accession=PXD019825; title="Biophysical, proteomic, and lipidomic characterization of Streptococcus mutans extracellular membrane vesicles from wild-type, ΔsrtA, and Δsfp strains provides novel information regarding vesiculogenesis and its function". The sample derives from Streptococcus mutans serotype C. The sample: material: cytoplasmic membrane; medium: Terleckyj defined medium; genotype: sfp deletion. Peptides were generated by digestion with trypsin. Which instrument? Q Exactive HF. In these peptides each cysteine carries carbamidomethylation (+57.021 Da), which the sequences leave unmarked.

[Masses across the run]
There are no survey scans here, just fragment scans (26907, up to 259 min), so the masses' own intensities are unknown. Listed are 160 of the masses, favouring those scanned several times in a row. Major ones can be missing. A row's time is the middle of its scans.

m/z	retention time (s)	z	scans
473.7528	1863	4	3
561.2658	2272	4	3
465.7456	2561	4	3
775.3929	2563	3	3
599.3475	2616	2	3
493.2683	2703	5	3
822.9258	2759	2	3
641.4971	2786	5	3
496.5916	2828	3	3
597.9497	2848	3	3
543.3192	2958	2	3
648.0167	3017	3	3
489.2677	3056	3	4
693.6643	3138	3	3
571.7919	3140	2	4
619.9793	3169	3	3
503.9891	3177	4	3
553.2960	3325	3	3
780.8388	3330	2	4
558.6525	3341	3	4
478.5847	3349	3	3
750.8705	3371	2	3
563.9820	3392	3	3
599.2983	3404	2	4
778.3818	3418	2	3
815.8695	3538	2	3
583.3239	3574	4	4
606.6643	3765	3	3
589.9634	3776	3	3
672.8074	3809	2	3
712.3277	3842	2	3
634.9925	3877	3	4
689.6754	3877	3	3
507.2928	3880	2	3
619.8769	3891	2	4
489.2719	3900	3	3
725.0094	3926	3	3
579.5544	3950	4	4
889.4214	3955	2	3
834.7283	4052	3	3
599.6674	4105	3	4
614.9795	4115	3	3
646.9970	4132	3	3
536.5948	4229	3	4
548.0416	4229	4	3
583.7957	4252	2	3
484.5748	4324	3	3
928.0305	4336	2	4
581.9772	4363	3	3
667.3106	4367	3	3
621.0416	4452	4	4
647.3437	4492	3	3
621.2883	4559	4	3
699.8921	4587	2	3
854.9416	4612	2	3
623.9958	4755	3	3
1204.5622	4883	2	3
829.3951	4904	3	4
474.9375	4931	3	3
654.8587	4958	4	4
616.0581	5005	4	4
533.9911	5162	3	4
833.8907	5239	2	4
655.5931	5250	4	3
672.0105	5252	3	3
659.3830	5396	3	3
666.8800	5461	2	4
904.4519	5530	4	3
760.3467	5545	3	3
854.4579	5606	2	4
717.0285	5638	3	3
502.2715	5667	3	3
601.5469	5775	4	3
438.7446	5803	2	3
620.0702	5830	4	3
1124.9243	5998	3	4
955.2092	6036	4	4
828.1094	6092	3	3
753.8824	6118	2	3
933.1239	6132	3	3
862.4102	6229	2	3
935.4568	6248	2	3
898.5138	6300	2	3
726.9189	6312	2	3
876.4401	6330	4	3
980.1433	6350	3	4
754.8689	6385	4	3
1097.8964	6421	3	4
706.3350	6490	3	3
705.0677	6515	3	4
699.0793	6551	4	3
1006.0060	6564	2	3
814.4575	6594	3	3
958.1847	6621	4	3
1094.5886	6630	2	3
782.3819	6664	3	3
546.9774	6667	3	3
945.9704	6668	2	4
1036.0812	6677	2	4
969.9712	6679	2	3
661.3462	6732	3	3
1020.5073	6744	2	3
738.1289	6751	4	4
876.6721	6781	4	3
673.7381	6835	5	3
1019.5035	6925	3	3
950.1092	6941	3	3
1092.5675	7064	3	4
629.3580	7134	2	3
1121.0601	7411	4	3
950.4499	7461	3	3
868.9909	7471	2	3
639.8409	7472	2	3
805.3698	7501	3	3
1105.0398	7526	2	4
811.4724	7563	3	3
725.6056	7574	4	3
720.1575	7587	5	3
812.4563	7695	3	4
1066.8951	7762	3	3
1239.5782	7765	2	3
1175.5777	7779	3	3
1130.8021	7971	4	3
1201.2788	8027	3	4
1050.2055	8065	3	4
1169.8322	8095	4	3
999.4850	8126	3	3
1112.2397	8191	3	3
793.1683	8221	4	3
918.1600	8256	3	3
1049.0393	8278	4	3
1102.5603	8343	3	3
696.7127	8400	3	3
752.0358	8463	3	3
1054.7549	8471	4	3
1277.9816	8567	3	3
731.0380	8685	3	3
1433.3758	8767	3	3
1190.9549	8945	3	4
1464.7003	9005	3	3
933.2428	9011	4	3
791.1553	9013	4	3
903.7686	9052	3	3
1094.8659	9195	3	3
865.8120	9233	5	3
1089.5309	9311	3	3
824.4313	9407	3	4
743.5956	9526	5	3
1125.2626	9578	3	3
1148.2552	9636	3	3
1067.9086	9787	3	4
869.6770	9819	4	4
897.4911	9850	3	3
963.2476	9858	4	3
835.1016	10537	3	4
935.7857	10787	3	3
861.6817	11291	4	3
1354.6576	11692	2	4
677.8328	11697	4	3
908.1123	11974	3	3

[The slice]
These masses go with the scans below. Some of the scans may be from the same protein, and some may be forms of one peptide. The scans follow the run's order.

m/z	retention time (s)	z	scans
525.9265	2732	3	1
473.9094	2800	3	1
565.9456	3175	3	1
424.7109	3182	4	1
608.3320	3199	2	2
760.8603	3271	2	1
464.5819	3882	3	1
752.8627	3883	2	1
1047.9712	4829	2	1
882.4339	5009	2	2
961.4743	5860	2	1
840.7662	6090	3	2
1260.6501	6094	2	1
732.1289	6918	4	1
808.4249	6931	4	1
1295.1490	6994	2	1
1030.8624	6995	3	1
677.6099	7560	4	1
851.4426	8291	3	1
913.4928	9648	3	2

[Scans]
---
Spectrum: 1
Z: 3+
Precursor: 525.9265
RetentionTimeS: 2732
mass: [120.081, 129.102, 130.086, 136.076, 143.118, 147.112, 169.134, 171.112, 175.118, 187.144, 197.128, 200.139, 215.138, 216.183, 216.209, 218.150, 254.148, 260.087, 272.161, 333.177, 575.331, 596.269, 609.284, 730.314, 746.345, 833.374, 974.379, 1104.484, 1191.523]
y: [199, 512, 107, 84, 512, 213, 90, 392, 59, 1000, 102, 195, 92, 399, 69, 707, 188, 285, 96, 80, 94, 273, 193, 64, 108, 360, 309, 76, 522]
Candidate sequences:
1. VATISGDVSHFEDAK, 0.99
Assigned peaks:
| m/z | ion |
|---|---|
| 187.144 | internal TI-CO |
| 218.150 | y(2) |
| 1191.523 | y(11) |
| 143.118 | a(2) |
| 129.102 | y(1)-H2O |
| 171.112 | b(2) |
| 833.374 | y(7) |
| 260.087 | internal SGD |
| 596.269 | y(11)^2 |
| 147.112 | y(1) |
| 120.081 | Imm-F |
| 200.139 | y(2)-H2O |
| 609.284 | y(5) |
| 254.148 | b(3)-H2O |
| 746.345 | y(6) |
| 130.086 | y(1)-NH3 |
| 197.128 | internal TI-H2O |
| 272.161 | b(3) |
| 215.138 | internal TI |
| 333.177 | y(3) |
| 1104.484 | y(10) |

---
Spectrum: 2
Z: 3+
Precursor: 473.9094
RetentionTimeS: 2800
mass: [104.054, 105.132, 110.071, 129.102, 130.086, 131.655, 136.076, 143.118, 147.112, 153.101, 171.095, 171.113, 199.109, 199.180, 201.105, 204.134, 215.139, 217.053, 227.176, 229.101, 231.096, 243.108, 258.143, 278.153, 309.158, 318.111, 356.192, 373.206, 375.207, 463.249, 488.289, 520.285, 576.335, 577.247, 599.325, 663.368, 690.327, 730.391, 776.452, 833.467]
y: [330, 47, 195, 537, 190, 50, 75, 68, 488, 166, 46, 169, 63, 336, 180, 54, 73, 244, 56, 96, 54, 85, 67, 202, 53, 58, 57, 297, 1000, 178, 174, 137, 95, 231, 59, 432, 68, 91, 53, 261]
Candidate sequences:
1. MKDAMLNQIPMK, 0.99
Assigned peaks:
| m/z | ion |
|---|---|
| 375.207 | y(3) |
| 129.102 | y(1)-H2O |
| 147.112 | y(1) |
| 104.054 | Imm-M |
| 577.247 | b(5) |
| 278.153 | y(2) |
| 130.086 | y(1)-NH3 |
| 488.289 | y(4) |
| 730.391 | y(6) |
| 690.327 | b(6) |
| 599.325 | y(5)-NH3 |
| 318.111 | internal DAM |
| 356.192 | internal LNQ |
Another precursor seems to contribute: LGLSLTGTGK (2+), giving b(2) 171.113, y(2) 204.134, y(5) 463.249, y(6) 576.335, y(7) 663.368, y(8) 776.452, y(9) 833.467

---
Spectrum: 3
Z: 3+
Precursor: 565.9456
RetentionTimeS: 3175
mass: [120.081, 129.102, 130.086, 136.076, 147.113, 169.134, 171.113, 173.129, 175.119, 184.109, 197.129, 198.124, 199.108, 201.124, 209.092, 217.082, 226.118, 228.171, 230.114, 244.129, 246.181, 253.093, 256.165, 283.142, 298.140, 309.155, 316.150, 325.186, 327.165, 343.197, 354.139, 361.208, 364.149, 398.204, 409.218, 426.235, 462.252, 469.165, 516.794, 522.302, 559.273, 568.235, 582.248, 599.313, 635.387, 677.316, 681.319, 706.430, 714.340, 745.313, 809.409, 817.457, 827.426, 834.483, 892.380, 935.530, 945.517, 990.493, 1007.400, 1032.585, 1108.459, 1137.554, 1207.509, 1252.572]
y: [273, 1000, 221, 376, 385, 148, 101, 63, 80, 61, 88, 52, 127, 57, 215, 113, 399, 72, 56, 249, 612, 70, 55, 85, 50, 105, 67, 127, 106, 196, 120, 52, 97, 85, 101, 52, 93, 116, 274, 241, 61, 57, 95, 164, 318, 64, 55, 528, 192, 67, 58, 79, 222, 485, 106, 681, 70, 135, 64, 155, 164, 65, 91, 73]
Candidate sequences:
1. DKVTDFYLDHTDVK, 0.99
Assigned peaks:
| m/z | ion |
|---|---|
| 129.102 | y(1)-H2O |
| 246.181 | y(2) |
| 226.118 | b(2)-H2O |
| 147.113 | y(1) |
| 136.076 | Imm-Y |
| 120.081 | Imm-F |
| 244.129 | b(2) |
| 827.426 | y(7) |
| 130.086 | y(1)-NH3 |
| 343.197 | b(3) |
| 714.340 | y(6) |
| 599.313 | y(5) |
| 990.493 | y(8) |
| 325.186 | b(3)-H2O |
| 354.139 | internal DHT |
| 469.165 | internal DHTD |
| 364.149 | internal TDF |
| 462.252 | y(4) |
| 1252.572 | y(10) |
| 228.171 | y(2)-H2O |
| 316.150 | internal VTD |
| 1137.554 | y(9) |
| 677.316 | y(11)^2 |
| 559.273 | b(5) |
| 809.409 | y(7)-H2O |
| 426.235 | b(4)-H2O |
| 361.208 | y(3) |
| 298.140 | internal VTD-H2O |
Another precursor seems to contribute: VPTQAILAYR (2+), giving y(1) 175.119, b(2) 197.129, y(3) 409.218, y(4) 522.302, y(5) 635.387, y(7) 834.483, y(8) 935.530, y(9) 1032.585

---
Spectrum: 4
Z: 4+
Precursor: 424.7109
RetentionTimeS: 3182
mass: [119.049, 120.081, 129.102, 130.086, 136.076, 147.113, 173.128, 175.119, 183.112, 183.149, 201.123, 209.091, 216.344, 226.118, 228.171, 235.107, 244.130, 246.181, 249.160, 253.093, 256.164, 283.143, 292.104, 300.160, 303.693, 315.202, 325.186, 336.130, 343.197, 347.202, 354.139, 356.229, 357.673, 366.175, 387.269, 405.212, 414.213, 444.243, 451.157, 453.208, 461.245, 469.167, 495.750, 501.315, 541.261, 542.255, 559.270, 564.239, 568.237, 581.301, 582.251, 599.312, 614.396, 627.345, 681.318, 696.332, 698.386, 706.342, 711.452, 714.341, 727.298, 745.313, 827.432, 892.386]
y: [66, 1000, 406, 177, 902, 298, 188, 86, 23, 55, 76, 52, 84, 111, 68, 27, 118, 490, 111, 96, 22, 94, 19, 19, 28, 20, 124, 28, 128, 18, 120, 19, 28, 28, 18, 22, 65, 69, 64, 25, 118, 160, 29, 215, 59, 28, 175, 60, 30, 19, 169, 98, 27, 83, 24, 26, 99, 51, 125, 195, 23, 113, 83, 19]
Same neutral mass as scan 3, at another charge and at about the same time. Shared peaks include scan 3's b(2), b(3), b(5), y(1), y(2), y(5), y(6) and y(7).
Candidate sequences:
1. DKVTDFYLDHTDVK, 0.99
Assigned peaks:
| m/z | ion |
|---|---|
| 120.081 | Imm-F |
| 136.076 | Imm-Y |
| 246.181 | y(2) |
| 129.102 | y(1)-H2O |
| 147.113 | y(1) |
| 714.341 | y(6) |
| 173.128 | internal VT-CO |
| 130.086 | y(1)-NH3 |
| 559.270 | b(5) |
| 469.167 | internal DHTD |
| 343.197 | b(3) |
| 325.186 | b(3)-H2O |
| 354.139 | internal DHT |
| 244.130 | b(2) |
| 226.118 | b(2)-H2O |
| 599.312 | y(5) |
| 253.093 | internal DH |
| 827.432 | y(7) |
| 201.123 | internal VT |
| 444.243 | b(4) |
| 228.171 | y(2)-H2O |
| 414.213 | y(7)^2 |
| 541.261 | b(5)-H2O |
| 706.342 | b(6) |
| 495.750 | y(8)^2 |
| 542.255 | b(5)-NH3 |
| 336.130 | internal DHT-H2O |
| 366.175 | internal LDH |
| 357.673 | y(6)^2 |
| 696.332 | y(6)-H2O |
| 453.208 | internal HTDV |
| 183.112 | internal VT-H2O |
| 405.212 | y(7)-H2O^2 |
| 315.202 | a(3) |
| 300.160 | y(5)^2 |
| 581.301 | y(5)-H2O |

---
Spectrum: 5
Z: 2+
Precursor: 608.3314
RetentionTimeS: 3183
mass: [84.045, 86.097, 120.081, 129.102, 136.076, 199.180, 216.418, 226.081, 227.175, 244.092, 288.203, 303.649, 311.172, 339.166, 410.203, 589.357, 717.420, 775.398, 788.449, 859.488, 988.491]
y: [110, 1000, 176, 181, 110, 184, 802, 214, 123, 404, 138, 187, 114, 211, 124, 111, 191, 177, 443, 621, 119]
Candidate sequences:
1. ENLAAQVETLK, 0.99
Assigned peaks:
| m/z | ion |
|---|---|
| 86.097 | Imm-L/I |
| 859.488 | y(8) |
| 788.449 | y(7) |
| 244.092 | b(2) |
| 226.081 | b(2)-H2O |
| 339.166 | b(3)-H2O |
| 717.420 | y(6) |
| 129.102 | y(1)-H2O |
| 410.203 | b(4)-H2O |
| 589.357 | y(5) |
| 84.045 | Imm-E-H2O |

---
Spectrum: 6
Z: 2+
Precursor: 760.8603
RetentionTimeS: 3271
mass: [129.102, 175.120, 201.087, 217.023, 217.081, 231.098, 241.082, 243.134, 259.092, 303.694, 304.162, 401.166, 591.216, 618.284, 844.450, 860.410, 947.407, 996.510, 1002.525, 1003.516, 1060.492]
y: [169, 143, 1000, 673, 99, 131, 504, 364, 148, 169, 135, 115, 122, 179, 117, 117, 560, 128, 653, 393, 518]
Candidate sequences:
1. AEM(ox)QDDKLIIEEA, 0.90
Assigned peaks:
| m/z | ion |
|---|---|
| 201.087 | b(2) |
| 947.407 | b(8) |
| 1060.492 | b(9) |
| 591.216 | b(5) |

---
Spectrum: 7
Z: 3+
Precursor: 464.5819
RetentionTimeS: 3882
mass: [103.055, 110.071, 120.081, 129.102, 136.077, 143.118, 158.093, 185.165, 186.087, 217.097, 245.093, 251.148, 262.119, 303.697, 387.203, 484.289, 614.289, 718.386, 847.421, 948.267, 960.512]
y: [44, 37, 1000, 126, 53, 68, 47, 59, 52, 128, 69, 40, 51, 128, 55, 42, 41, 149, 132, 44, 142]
Candidate sequences:
1. FNAVIEFSHLSK, 0.90
Assigned peaks:
| m/z | ion |
|---|---|
| 120.081 | Imm-F |
| 718.386 | y(6) |
| 960.512 | y(8) |
| 847.421 | y(7) |
| 129.102 | y(1)-H2O |
| 245.093 | b(2)-NH3 |
| 186.087 | internal NA |
| 262.119 | b(2) |
| 158.093 | internal NA-CO |
| 484.289 | y(4) |
| 251.148 | internal HL |
| 110.071 | Imm-H |

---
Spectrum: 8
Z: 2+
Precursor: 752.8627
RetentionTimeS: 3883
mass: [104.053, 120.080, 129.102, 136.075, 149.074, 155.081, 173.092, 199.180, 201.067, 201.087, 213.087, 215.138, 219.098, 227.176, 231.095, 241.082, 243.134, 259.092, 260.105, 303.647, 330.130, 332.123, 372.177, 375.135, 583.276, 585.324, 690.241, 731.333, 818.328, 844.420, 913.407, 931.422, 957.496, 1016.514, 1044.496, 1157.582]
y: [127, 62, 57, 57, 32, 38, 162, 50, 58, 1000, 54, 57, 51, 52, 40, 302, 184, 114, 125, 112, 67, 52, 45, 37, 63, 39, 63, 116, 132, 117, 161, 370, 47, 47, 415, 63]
Against scan 6, the neutral mass is about 16.00 Da lighter. Recurring here: that scan's b(2). Moved by the same mass: that scan's b(8) to 931.422, b(9) to 1044.496.
Candidate sequences:
1. AEMQDDKLIIEEA, 0.99
Assigned peaks:
| m/z | ion |
|---|---|
| 201.087 | b(2) |
| 1044.496 | b(9) |
| 931.422 | b(8) |
| 241.082 | internal EE-H2O |
| 243.134 | internal IE |
| 173.092 | a(2) |
| 913.407 | b(8)-H2O |
| 818.328 | b(7) |
| 104.053 | Imm-M |
| 260.105 | internal MQ |
| 259.092 | internal EE |
| 330.130 | y(3)-H2O |
| 690.241 | b(6) |
| 1157.582 | b(10) |
| 215.138 | internal IE-CO |
| 332.123 | b(3) |
| 227.176 | internal LI |
| 219.098 | y(2) |
| 199.180 | internal LI-CO |
| 372.177 | internal IEE |
| 231.095 | internal EE-CO |
| 375.135 | internal MQD |

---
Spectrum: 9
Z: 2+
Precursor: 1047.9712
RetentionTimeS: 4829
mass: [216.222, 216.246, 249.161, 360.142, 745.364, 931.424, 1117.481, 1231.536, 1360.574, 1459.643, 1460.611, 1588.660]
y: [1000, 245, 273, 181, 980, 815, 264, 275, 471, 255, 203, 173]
Candidate sequences:
1. YLTEEVENADGEPYFYR, 0.90
Assigned peaks:
| m/z | ion |
|---|---|
| 745.364 | y(5) |
| 931.424 | y(7) |
| 1360.574 | y(11) |
| 1231.536 | y(10) |
| 249.161 | a(2) |
| 1117.481 | y(9) |
| 1459.643 | y(12) |
| 1588.660 | y(13) |

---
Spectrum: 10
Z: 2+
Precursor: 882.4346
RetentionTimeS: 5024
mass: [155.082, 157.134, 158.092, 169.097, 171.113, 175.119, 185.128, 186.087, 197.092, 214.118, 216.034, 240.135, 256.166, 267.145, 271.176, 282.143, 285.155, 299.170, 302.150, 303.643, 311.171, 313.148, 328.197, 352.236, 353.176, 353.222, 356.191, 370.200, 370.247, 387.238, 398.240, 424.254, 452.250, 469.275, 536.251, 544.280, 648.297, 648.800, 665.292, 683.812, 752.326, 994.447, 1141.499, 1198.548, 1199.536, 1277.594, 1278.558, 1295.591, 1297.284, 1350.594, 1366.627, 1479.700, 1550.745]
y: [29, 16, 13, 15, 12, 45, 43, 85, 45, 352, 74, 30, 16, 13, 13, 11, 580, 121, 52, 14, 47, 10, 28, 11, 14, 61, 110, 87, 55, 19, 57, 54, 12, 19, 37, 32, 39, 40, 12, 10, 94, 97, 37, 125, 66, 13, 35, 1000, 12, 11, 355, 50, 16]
Candidate sequences: no peptide assigned

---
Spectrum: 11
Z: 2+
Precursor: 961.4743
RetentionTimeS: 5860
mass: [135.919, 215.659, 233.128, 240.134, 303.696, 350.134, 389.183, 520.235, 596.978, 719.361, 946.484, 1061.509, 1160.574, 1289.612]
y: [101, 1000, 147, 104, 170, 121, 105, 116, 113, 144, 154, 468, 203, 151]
Candidate sequences:
1. GLSFDIEVDGGIDNETIK, 0.90
Assigned peaks:
| m/z | ion |
|---|---|
| 1061.509 | y(10) |
| 1160.574 | y(11) |
| 946.484 | y(9) |
| 1289.612 | y(12) |
| 719.361 | y(6) |
| 350.134 | internal SFD |
| 520.235 | b(5) |
| 240.134 | b(3)-H2O |

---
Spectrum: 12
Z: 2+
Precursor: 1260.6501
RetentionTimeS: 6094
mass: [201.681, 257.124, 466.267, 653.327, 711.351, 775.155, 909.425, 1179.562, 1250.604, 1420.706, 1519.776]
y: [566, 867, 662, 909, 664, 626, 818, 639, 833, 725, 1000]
Candidate sequences:
1. QGAIINMSSVVGLAGNVGQANYAASK, 0.90
Assigned peaks:
| m/z | ion |
|---|---|
| 1519.776 | y(16) |
| 653.327 | y(6) |
| 257.124 | b(3) |
| 1250.604 | y(13) |
| 909.425 | y(9) |
| 1420.706 | y(15) |
| 711.351 | b(7)-NH3 |
| 466.267 | b(5)-NH3 |
| 1179.562 | y(12) |

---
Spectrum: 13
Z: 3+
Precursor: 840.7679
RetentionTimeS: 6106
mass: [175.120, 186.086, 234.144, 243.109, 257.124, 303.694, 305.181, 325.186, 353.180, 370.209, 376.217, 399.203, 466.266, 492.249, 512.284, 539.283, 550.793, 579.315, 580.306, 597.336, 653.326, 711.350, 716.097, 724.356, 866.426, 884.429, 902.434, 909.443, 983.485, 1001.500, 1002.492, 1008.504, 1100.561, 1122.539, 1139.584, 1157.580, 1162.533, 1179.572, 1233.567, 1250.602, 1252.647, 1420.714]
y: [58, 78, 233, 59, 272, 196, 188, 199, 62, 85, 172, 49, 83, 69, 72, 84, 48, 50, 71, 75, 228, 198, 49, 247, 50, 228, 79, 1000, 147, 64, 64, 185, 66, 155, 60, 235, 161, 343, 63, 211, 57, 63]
The same neutral mass as scan 12, in a different charge state and at about the same time. Recurring here: that scan's b(3), y(6), y(9), y(12), y(13) and y(15).
Candidate sequences:
1. QGAIINMSSVVGLAGNVGQANYAASK, 0.99
Assigned peaks:
| m/z | ion |
|---|---|
| 909.443 | y(9) |
| 1179.572 | y(12) |
| 257.124 | b(3) |
| 724.356 | y(7) |
| 1157.580 | b(12) |
| 234.144 | y(2) |
| 884.429 | b(9)-H2O |
| 653.326 | y(6) |
| 1250.602 | y(13) |
| 711.350 | b(7)-NH3 |
| 305.181 | y(3) |
| 1008.504 | y(10) |
| 376.217 | y(4) |
| 1162.533 | y(12)-NH3 |
| 1122.539 | y(11) |
| 983.485 | b(10)-H2O |
| 370.209 | b(4) |
| 539.283 | y(5) |
| 466.266 | b(5)-NH3 |
| 902.434 | b(9) |
| 186.086 | b(2) |
| 597.336 | b(6) |
| 580.306 | b(6)-NH3 |
| 1100.561 | b(11) |
| 1001.500 | b(10) |
| 1420.714 | y(15) |
| 1233.567 | y(13)-NH3 |
| 353.180 | b(4)-NH3 |
| 1139.584 | b(12)-H2O |
| 243.109 | internal AGN |
| 1252.647 | b(13)-H2O |
| 579.315 | b(6)-H2O |

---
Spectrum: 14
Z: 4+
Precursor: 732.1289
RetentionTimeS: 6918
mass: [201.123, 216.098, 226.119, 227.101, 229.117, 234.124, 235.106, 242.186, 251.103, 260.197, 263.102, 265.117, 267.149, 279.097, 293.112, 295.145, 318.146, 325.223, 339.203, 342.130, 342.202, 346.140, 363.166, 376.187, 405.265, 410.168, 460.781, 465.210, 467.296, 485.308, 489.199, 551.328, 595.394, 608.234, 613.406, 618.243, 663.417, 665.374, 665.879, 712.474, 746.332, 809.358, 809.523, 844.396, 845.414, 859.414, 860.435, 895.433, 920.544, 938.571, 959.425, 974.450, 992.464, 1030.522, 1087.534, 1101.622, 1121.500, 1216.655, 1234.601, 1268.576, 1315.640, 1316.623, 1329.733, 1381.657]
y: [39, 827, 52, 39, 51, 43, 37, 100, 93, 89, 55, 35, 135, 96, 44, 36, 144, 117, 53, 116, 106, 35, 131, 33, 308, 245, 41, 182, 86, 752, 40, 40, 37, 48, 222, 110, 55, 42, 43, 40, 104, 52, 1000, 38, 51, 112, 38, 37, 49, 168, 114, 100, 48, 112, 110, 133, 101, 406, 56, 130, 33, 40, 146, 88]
Candidate sequences:
1. TNFFDIKPEDFELLDYEPVKPQLK, 0.99
Assigned peaks:
| m/z | ion |
|---|---|
| 809.523 | y(7) |
| 216.098 | b(2) |
| 485.308 | y(4) |
| 1216.655 | y(10) |
| 405.265 | y(7)^2 |
| 410.168 | internal FFD |
| 613.406 | y(5) |
| 938.571 | y(8) |
| 1329.733 | y(11) |
| 267.149 | internal FF-CO |
| 1101.622 | y(9) |
| 363.166 | b(3) |
| 325.223 | internal PVK |
| 342.130 | internal PED |
| 618.243 | internal PEDFE |
| 342.202 | internal LLD |
| 242.186 | y(2)-H2O |
| 279.097 | internal DY |
| 251.103 | internal DY-CO |
| 260.197 | y(2) |
| 467.296 | y(4)-H2O |
| 263.102 | internal FD |
| 663.417 | internal PVKPQL |
| 339.203 | internal PQL |
| 226.119 | internal PQ |
| 229.117 | internal DI |
| 608.234 | b(5)-NH3 |
| 293.112 | internal YE |
| 665.879 | y(11)^2 iso1 |
| 665.374 | y(11)^2 |
| 460.781 | y(8)-H2O^2 |
| 489.199 | internal PEDF |
| 712.474 | y(6) |
| 201.123 | internal DI-CO |
| 227.101 | internal PE |
| 235.106 | internal FD-CO |
| 295.145 | internal FF |
| 346.140 | b(3)-NH3 |
| 265.117 | internal YE-CO |
| 376.187 | internal FDI |

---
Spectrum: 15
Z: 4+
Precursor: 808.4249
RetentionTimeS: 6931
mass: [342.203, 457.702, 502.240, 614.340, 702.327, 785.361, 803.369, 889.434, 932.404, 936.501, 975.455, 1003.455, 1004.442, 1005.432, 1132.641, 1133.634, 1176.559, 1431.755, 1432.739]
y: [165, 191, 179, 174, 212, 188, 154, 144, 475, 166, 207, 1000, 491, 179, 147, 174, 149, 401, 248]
Candidate sequences:
1. RMVDEATEALGSVDILVNNAGITNDKLMLK, 0.90
Assigned peaks:
| m/z | ion |
|---|---|
| 1003.455 | b(9) |
| 932.404 | b(8) |
| 1431.755 | y(13) |
| 702.327 | b(6) |
| 975.455 | a(9) |
| 457.702 | b(8)-H2O^2 |
| 785.361 | b(7)-H2O |
| 502.240 | b(4) |
| 1133.634 | y(10) iso1 |
| 936.501 | y(17)^2 |
| 342.203 | internal DIL |
| 803.369 | b(7) |
| 1132.641 | y(10) |

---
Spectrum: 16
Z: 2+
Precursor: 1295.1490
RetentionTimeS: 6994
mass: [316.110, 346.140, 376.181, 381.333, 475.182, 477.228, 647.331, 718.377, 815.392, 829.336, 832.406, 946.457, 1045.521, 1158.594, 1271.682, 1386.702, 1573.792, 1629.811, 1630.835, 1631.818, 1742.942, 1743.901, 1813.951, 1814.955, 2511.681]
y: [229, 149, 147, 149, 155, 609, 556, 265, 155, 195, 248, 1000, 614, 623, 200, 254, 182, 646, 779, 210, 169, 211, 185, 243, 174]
Candidate sequences:
1. MVDEATEALGSVDILVNNAGITNDK, 0.90
Assigned peaks:
| m/z | ion |
|---|---|
| 946.457 | y(9) |
| 1629.811 | y(16) |
| 1158.594 | y(11) |
| 1045.521 | y(10) |
| 477.228 | y(4) |
| 647.331 | y(6) |
| 718.377 | y(7) |
| 1386.702 | y(13) |
| 832.406 | y(8) |
| 1814.955 | y(18) iso1 |
| 316.110 | internal DEA |
| 1271.682 | y(12) |
| 829.336 | b(8)-H2O |
| 1813.951 | y(18) |
| 1742.942 | y(17) |
| 815.392 | y(8)-NH3 |
| 475.182 | b(4) |
| 346.140 | b(3) |
| 376.181 | y(3) |

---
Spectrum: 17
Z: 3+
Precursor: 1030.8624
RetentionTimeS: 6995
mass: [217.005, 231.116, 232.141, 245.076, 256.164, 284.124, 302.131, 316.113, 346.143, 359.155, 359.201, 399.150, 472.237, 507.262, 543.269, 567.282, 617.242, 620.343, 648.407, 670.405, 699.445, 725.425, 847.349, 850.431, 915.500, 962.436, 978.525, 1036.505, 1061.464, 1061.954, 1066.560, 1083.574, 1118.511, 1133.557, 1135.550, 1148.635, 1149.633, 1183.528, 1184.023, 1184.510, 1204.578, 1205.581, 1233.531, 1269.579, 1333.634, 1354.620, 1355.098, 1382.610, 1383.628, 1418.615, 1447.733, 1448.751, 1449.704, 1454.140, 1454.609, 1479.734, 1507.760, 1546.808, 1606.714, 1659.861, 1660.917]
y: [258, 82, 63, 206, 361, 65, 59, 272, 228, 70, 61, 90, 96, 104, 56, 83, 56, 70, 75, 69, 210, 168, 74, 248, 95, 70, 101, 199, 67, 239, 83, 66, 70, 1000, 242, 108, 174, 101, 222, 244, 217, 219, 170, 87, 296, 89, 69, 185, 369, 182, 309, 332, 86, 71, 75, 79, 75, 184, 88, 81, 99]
Against scan 16, this peptide measures about 501.28 Da heavier. The peaks in common include scan 16's b(3). Moved by the same mass: that scan's y(4) to 978.525 (y(8) here), y(6) to 1148.635 (y(10) here), y(9) to 1447.733 (y(13) here), y(10) to 1546.808 (y(14) here).
Candidate sequences:
1. MVDEATEALGSVDILVNNAGITNDKLM(ox)LK, 0.90
Assigned peaks:
| m/z | ion |
|---|---|
| 1447.733 | y(13) |
| 346.143 | b(3) |
| 1546.808 | y(14) |
| 1149.633 | y(22)-NH3^2 |
| 1148.635 | y(10) |
| 978.525 | y(8) |
| 231.116 | b(2) |
| 648.407 | y(5) |
| 847.349 | b(8) |

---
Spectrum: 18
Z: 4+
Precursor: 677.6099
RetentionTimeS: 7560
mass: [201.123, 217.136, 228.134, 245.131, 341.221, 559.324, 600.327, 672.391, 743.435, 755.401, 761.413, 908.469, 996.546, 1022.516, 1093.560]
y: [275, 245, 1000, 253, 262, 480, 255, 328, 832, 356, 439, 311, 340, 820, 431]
Candidate sequences:
1. MLLNQIAPSILAADYANFESELKR, 0.90
Assigned peaks:
| m/z | ion |
|---|---|
| 228.134 | internal LN |
| 1022.516 | y(8) |
| 761.413 | y(6) |
| 1093.560 | y(9) |
| 908.469 | y(7) |
| 201.123 | internal SI |
| 600.327 | b(5) |
| 245.131 | b(2) |
| 217.136 | a(2) |

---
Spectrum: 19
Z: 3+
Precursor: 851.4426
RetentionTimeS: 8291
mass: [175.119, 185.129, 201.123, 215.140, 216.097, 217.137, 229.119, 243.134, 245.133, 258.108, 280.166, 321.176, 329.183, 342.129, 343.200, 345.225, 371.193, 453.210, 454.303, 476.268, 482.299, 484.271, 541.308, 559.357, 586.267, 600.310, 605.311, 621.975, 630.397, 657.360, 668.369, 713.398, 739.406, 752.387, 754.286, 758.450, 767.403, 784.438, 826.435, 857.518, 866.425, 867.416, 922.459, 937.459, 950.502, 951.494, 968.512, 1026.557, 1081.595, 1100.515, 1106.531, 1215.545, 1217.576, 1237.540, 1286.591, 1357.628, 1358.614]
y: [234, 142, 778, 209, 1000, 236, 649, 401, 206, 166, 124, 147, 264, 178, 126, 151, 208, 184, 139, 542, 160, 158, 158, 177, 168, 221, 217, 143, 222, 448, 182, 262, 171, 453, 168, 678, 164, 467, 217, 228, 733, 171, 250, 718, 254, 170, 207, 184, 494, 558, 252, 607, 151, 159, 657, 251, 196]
Candidate sequences:
1. MLLNQIAPSILAADYANFESELK selected as M+1, 0.99
Assigned peaks:
| m/z | ion |
|---|---|
| 201.123 | internal SI |
| 866.425 | y(7) |
| 937.459 | y(8) |
| 1286.591 | y(11) |
| 1215.545 | y(10) |
| 1100.515 | y(9) |
| 476.268 | y(4) |
| 1081.595 | b(10) |
| 784.438 | b(7) |
| 752.387 | y(6) |
| 243.134 | internal EL |
| 713.398 | b(6) |
| 950.502 | b(9)-H2O |
| 1357.628 | y(12) |
| 217.137 | a(2) |
| 600.310 | b(5) |
| 605.311 | y(5) |
| 215.140 | internal EL-CO |
| 371.193 | internal LAAD |
| 968.512 | b(9) |
| 245.133 | b(2) |
| 951.494 | b(9)-NH3 |
| 258.108 | internal AAD |
| 767.403 | b(7)-NH3 |
| 185.129 | internal IA |

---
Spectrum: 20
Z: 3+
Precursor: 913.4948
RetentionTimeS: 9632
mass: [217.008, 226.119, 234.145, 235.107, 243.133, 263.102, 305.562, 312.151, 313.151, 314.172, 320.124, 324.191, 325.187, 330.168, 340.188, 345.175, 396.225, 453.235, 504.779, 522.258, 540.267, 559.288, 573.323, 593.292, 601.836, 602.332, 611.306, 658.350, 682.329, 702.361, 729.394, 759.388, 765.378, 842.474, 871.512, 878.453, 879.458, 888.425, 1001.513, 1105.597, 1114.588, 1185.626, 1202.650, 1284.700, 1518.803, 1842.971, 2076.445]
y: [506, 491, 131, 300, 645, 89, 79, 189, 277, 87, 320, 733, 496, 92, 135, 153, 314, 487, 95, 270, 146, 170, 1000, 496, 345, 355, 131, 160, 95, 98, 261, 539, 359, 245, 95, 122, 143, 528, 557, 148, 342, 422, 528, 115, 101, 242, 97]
Candidate sequences: unknown

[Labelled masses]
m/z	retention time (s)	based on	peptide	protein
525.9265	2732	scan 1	VATISGDVSHFEDAK	fabG
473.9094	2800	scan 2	MKDAMLNQIPMK	fabG
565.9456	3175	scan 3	DKVTDFYLDHTDVK	clp
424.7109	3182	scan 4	DKVTDFYLDHTDVK	clp
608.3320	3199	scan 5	ENLAAQVETLK	rpe
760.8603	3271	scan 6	AEM(ox)QDDKLIIEEA	clp
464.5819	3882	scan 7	FNAVIEFSHLSK	clp
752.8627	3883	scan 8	AEMQDDKLIIEEA	clp
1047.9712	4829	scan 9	YLTEEVENADGEPYFYR	xerS
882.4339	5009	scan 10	unknown	-
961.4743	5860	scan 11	GLSFDIEVDGGIDNETIK	rpe
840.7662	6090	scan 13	QGAIINMSSVVGLAGNVGQANYAASK	fabG
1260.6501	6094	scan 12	QGAIINMSSVVGLAGNVGQANYAASK	fabG
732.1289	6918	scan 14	TNFFDIKPEDFELLDYEPVKPQLK	thyA
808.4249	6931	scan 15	RMVDEATEALGSVDILVNNAGITNDKLMLK	fabG
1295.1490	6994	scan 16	MVDEATEALGSVDILVNNAGITNDK	fabG
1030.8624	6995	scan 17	MVDEATEALGSVDILVNNAGITNDKLM(ox)LK	fabG
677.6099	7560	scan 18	MLLNQIAPSILAADYANFESELKR	rpe
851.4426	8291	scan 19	MLLNQIAPSILAADYANFESELK selected as M+1	rpe
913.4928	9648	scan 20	unknown	-

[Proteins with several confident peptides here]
- Scans 1, 2, 12, 13, 15, 16 and 17: 6 peptides of 3-oxoacyl-[acyl-carrier-protein] reductase (fabG, A0AAX1K2C8). These scans cover residues 55-99, 132-157 and 198-209 of its 244 residues.
- Scans 3, 4, 6, 7 and 8: 3 peptides of Clp-like ATP-dependent protease, ATP-binding subunit (clp, Q8DUH3). These scans cover residues 602-613, 672-685 and 689-701 of its 701 residues.
- Scans 5, 11, 18 and 19: 4 peptides of Ribulose-phosphate 3-epimerase (rpe, A0AAX1K1K1). These scans cover residues 1-24, 168-185 and 204-214 of its 219 residues.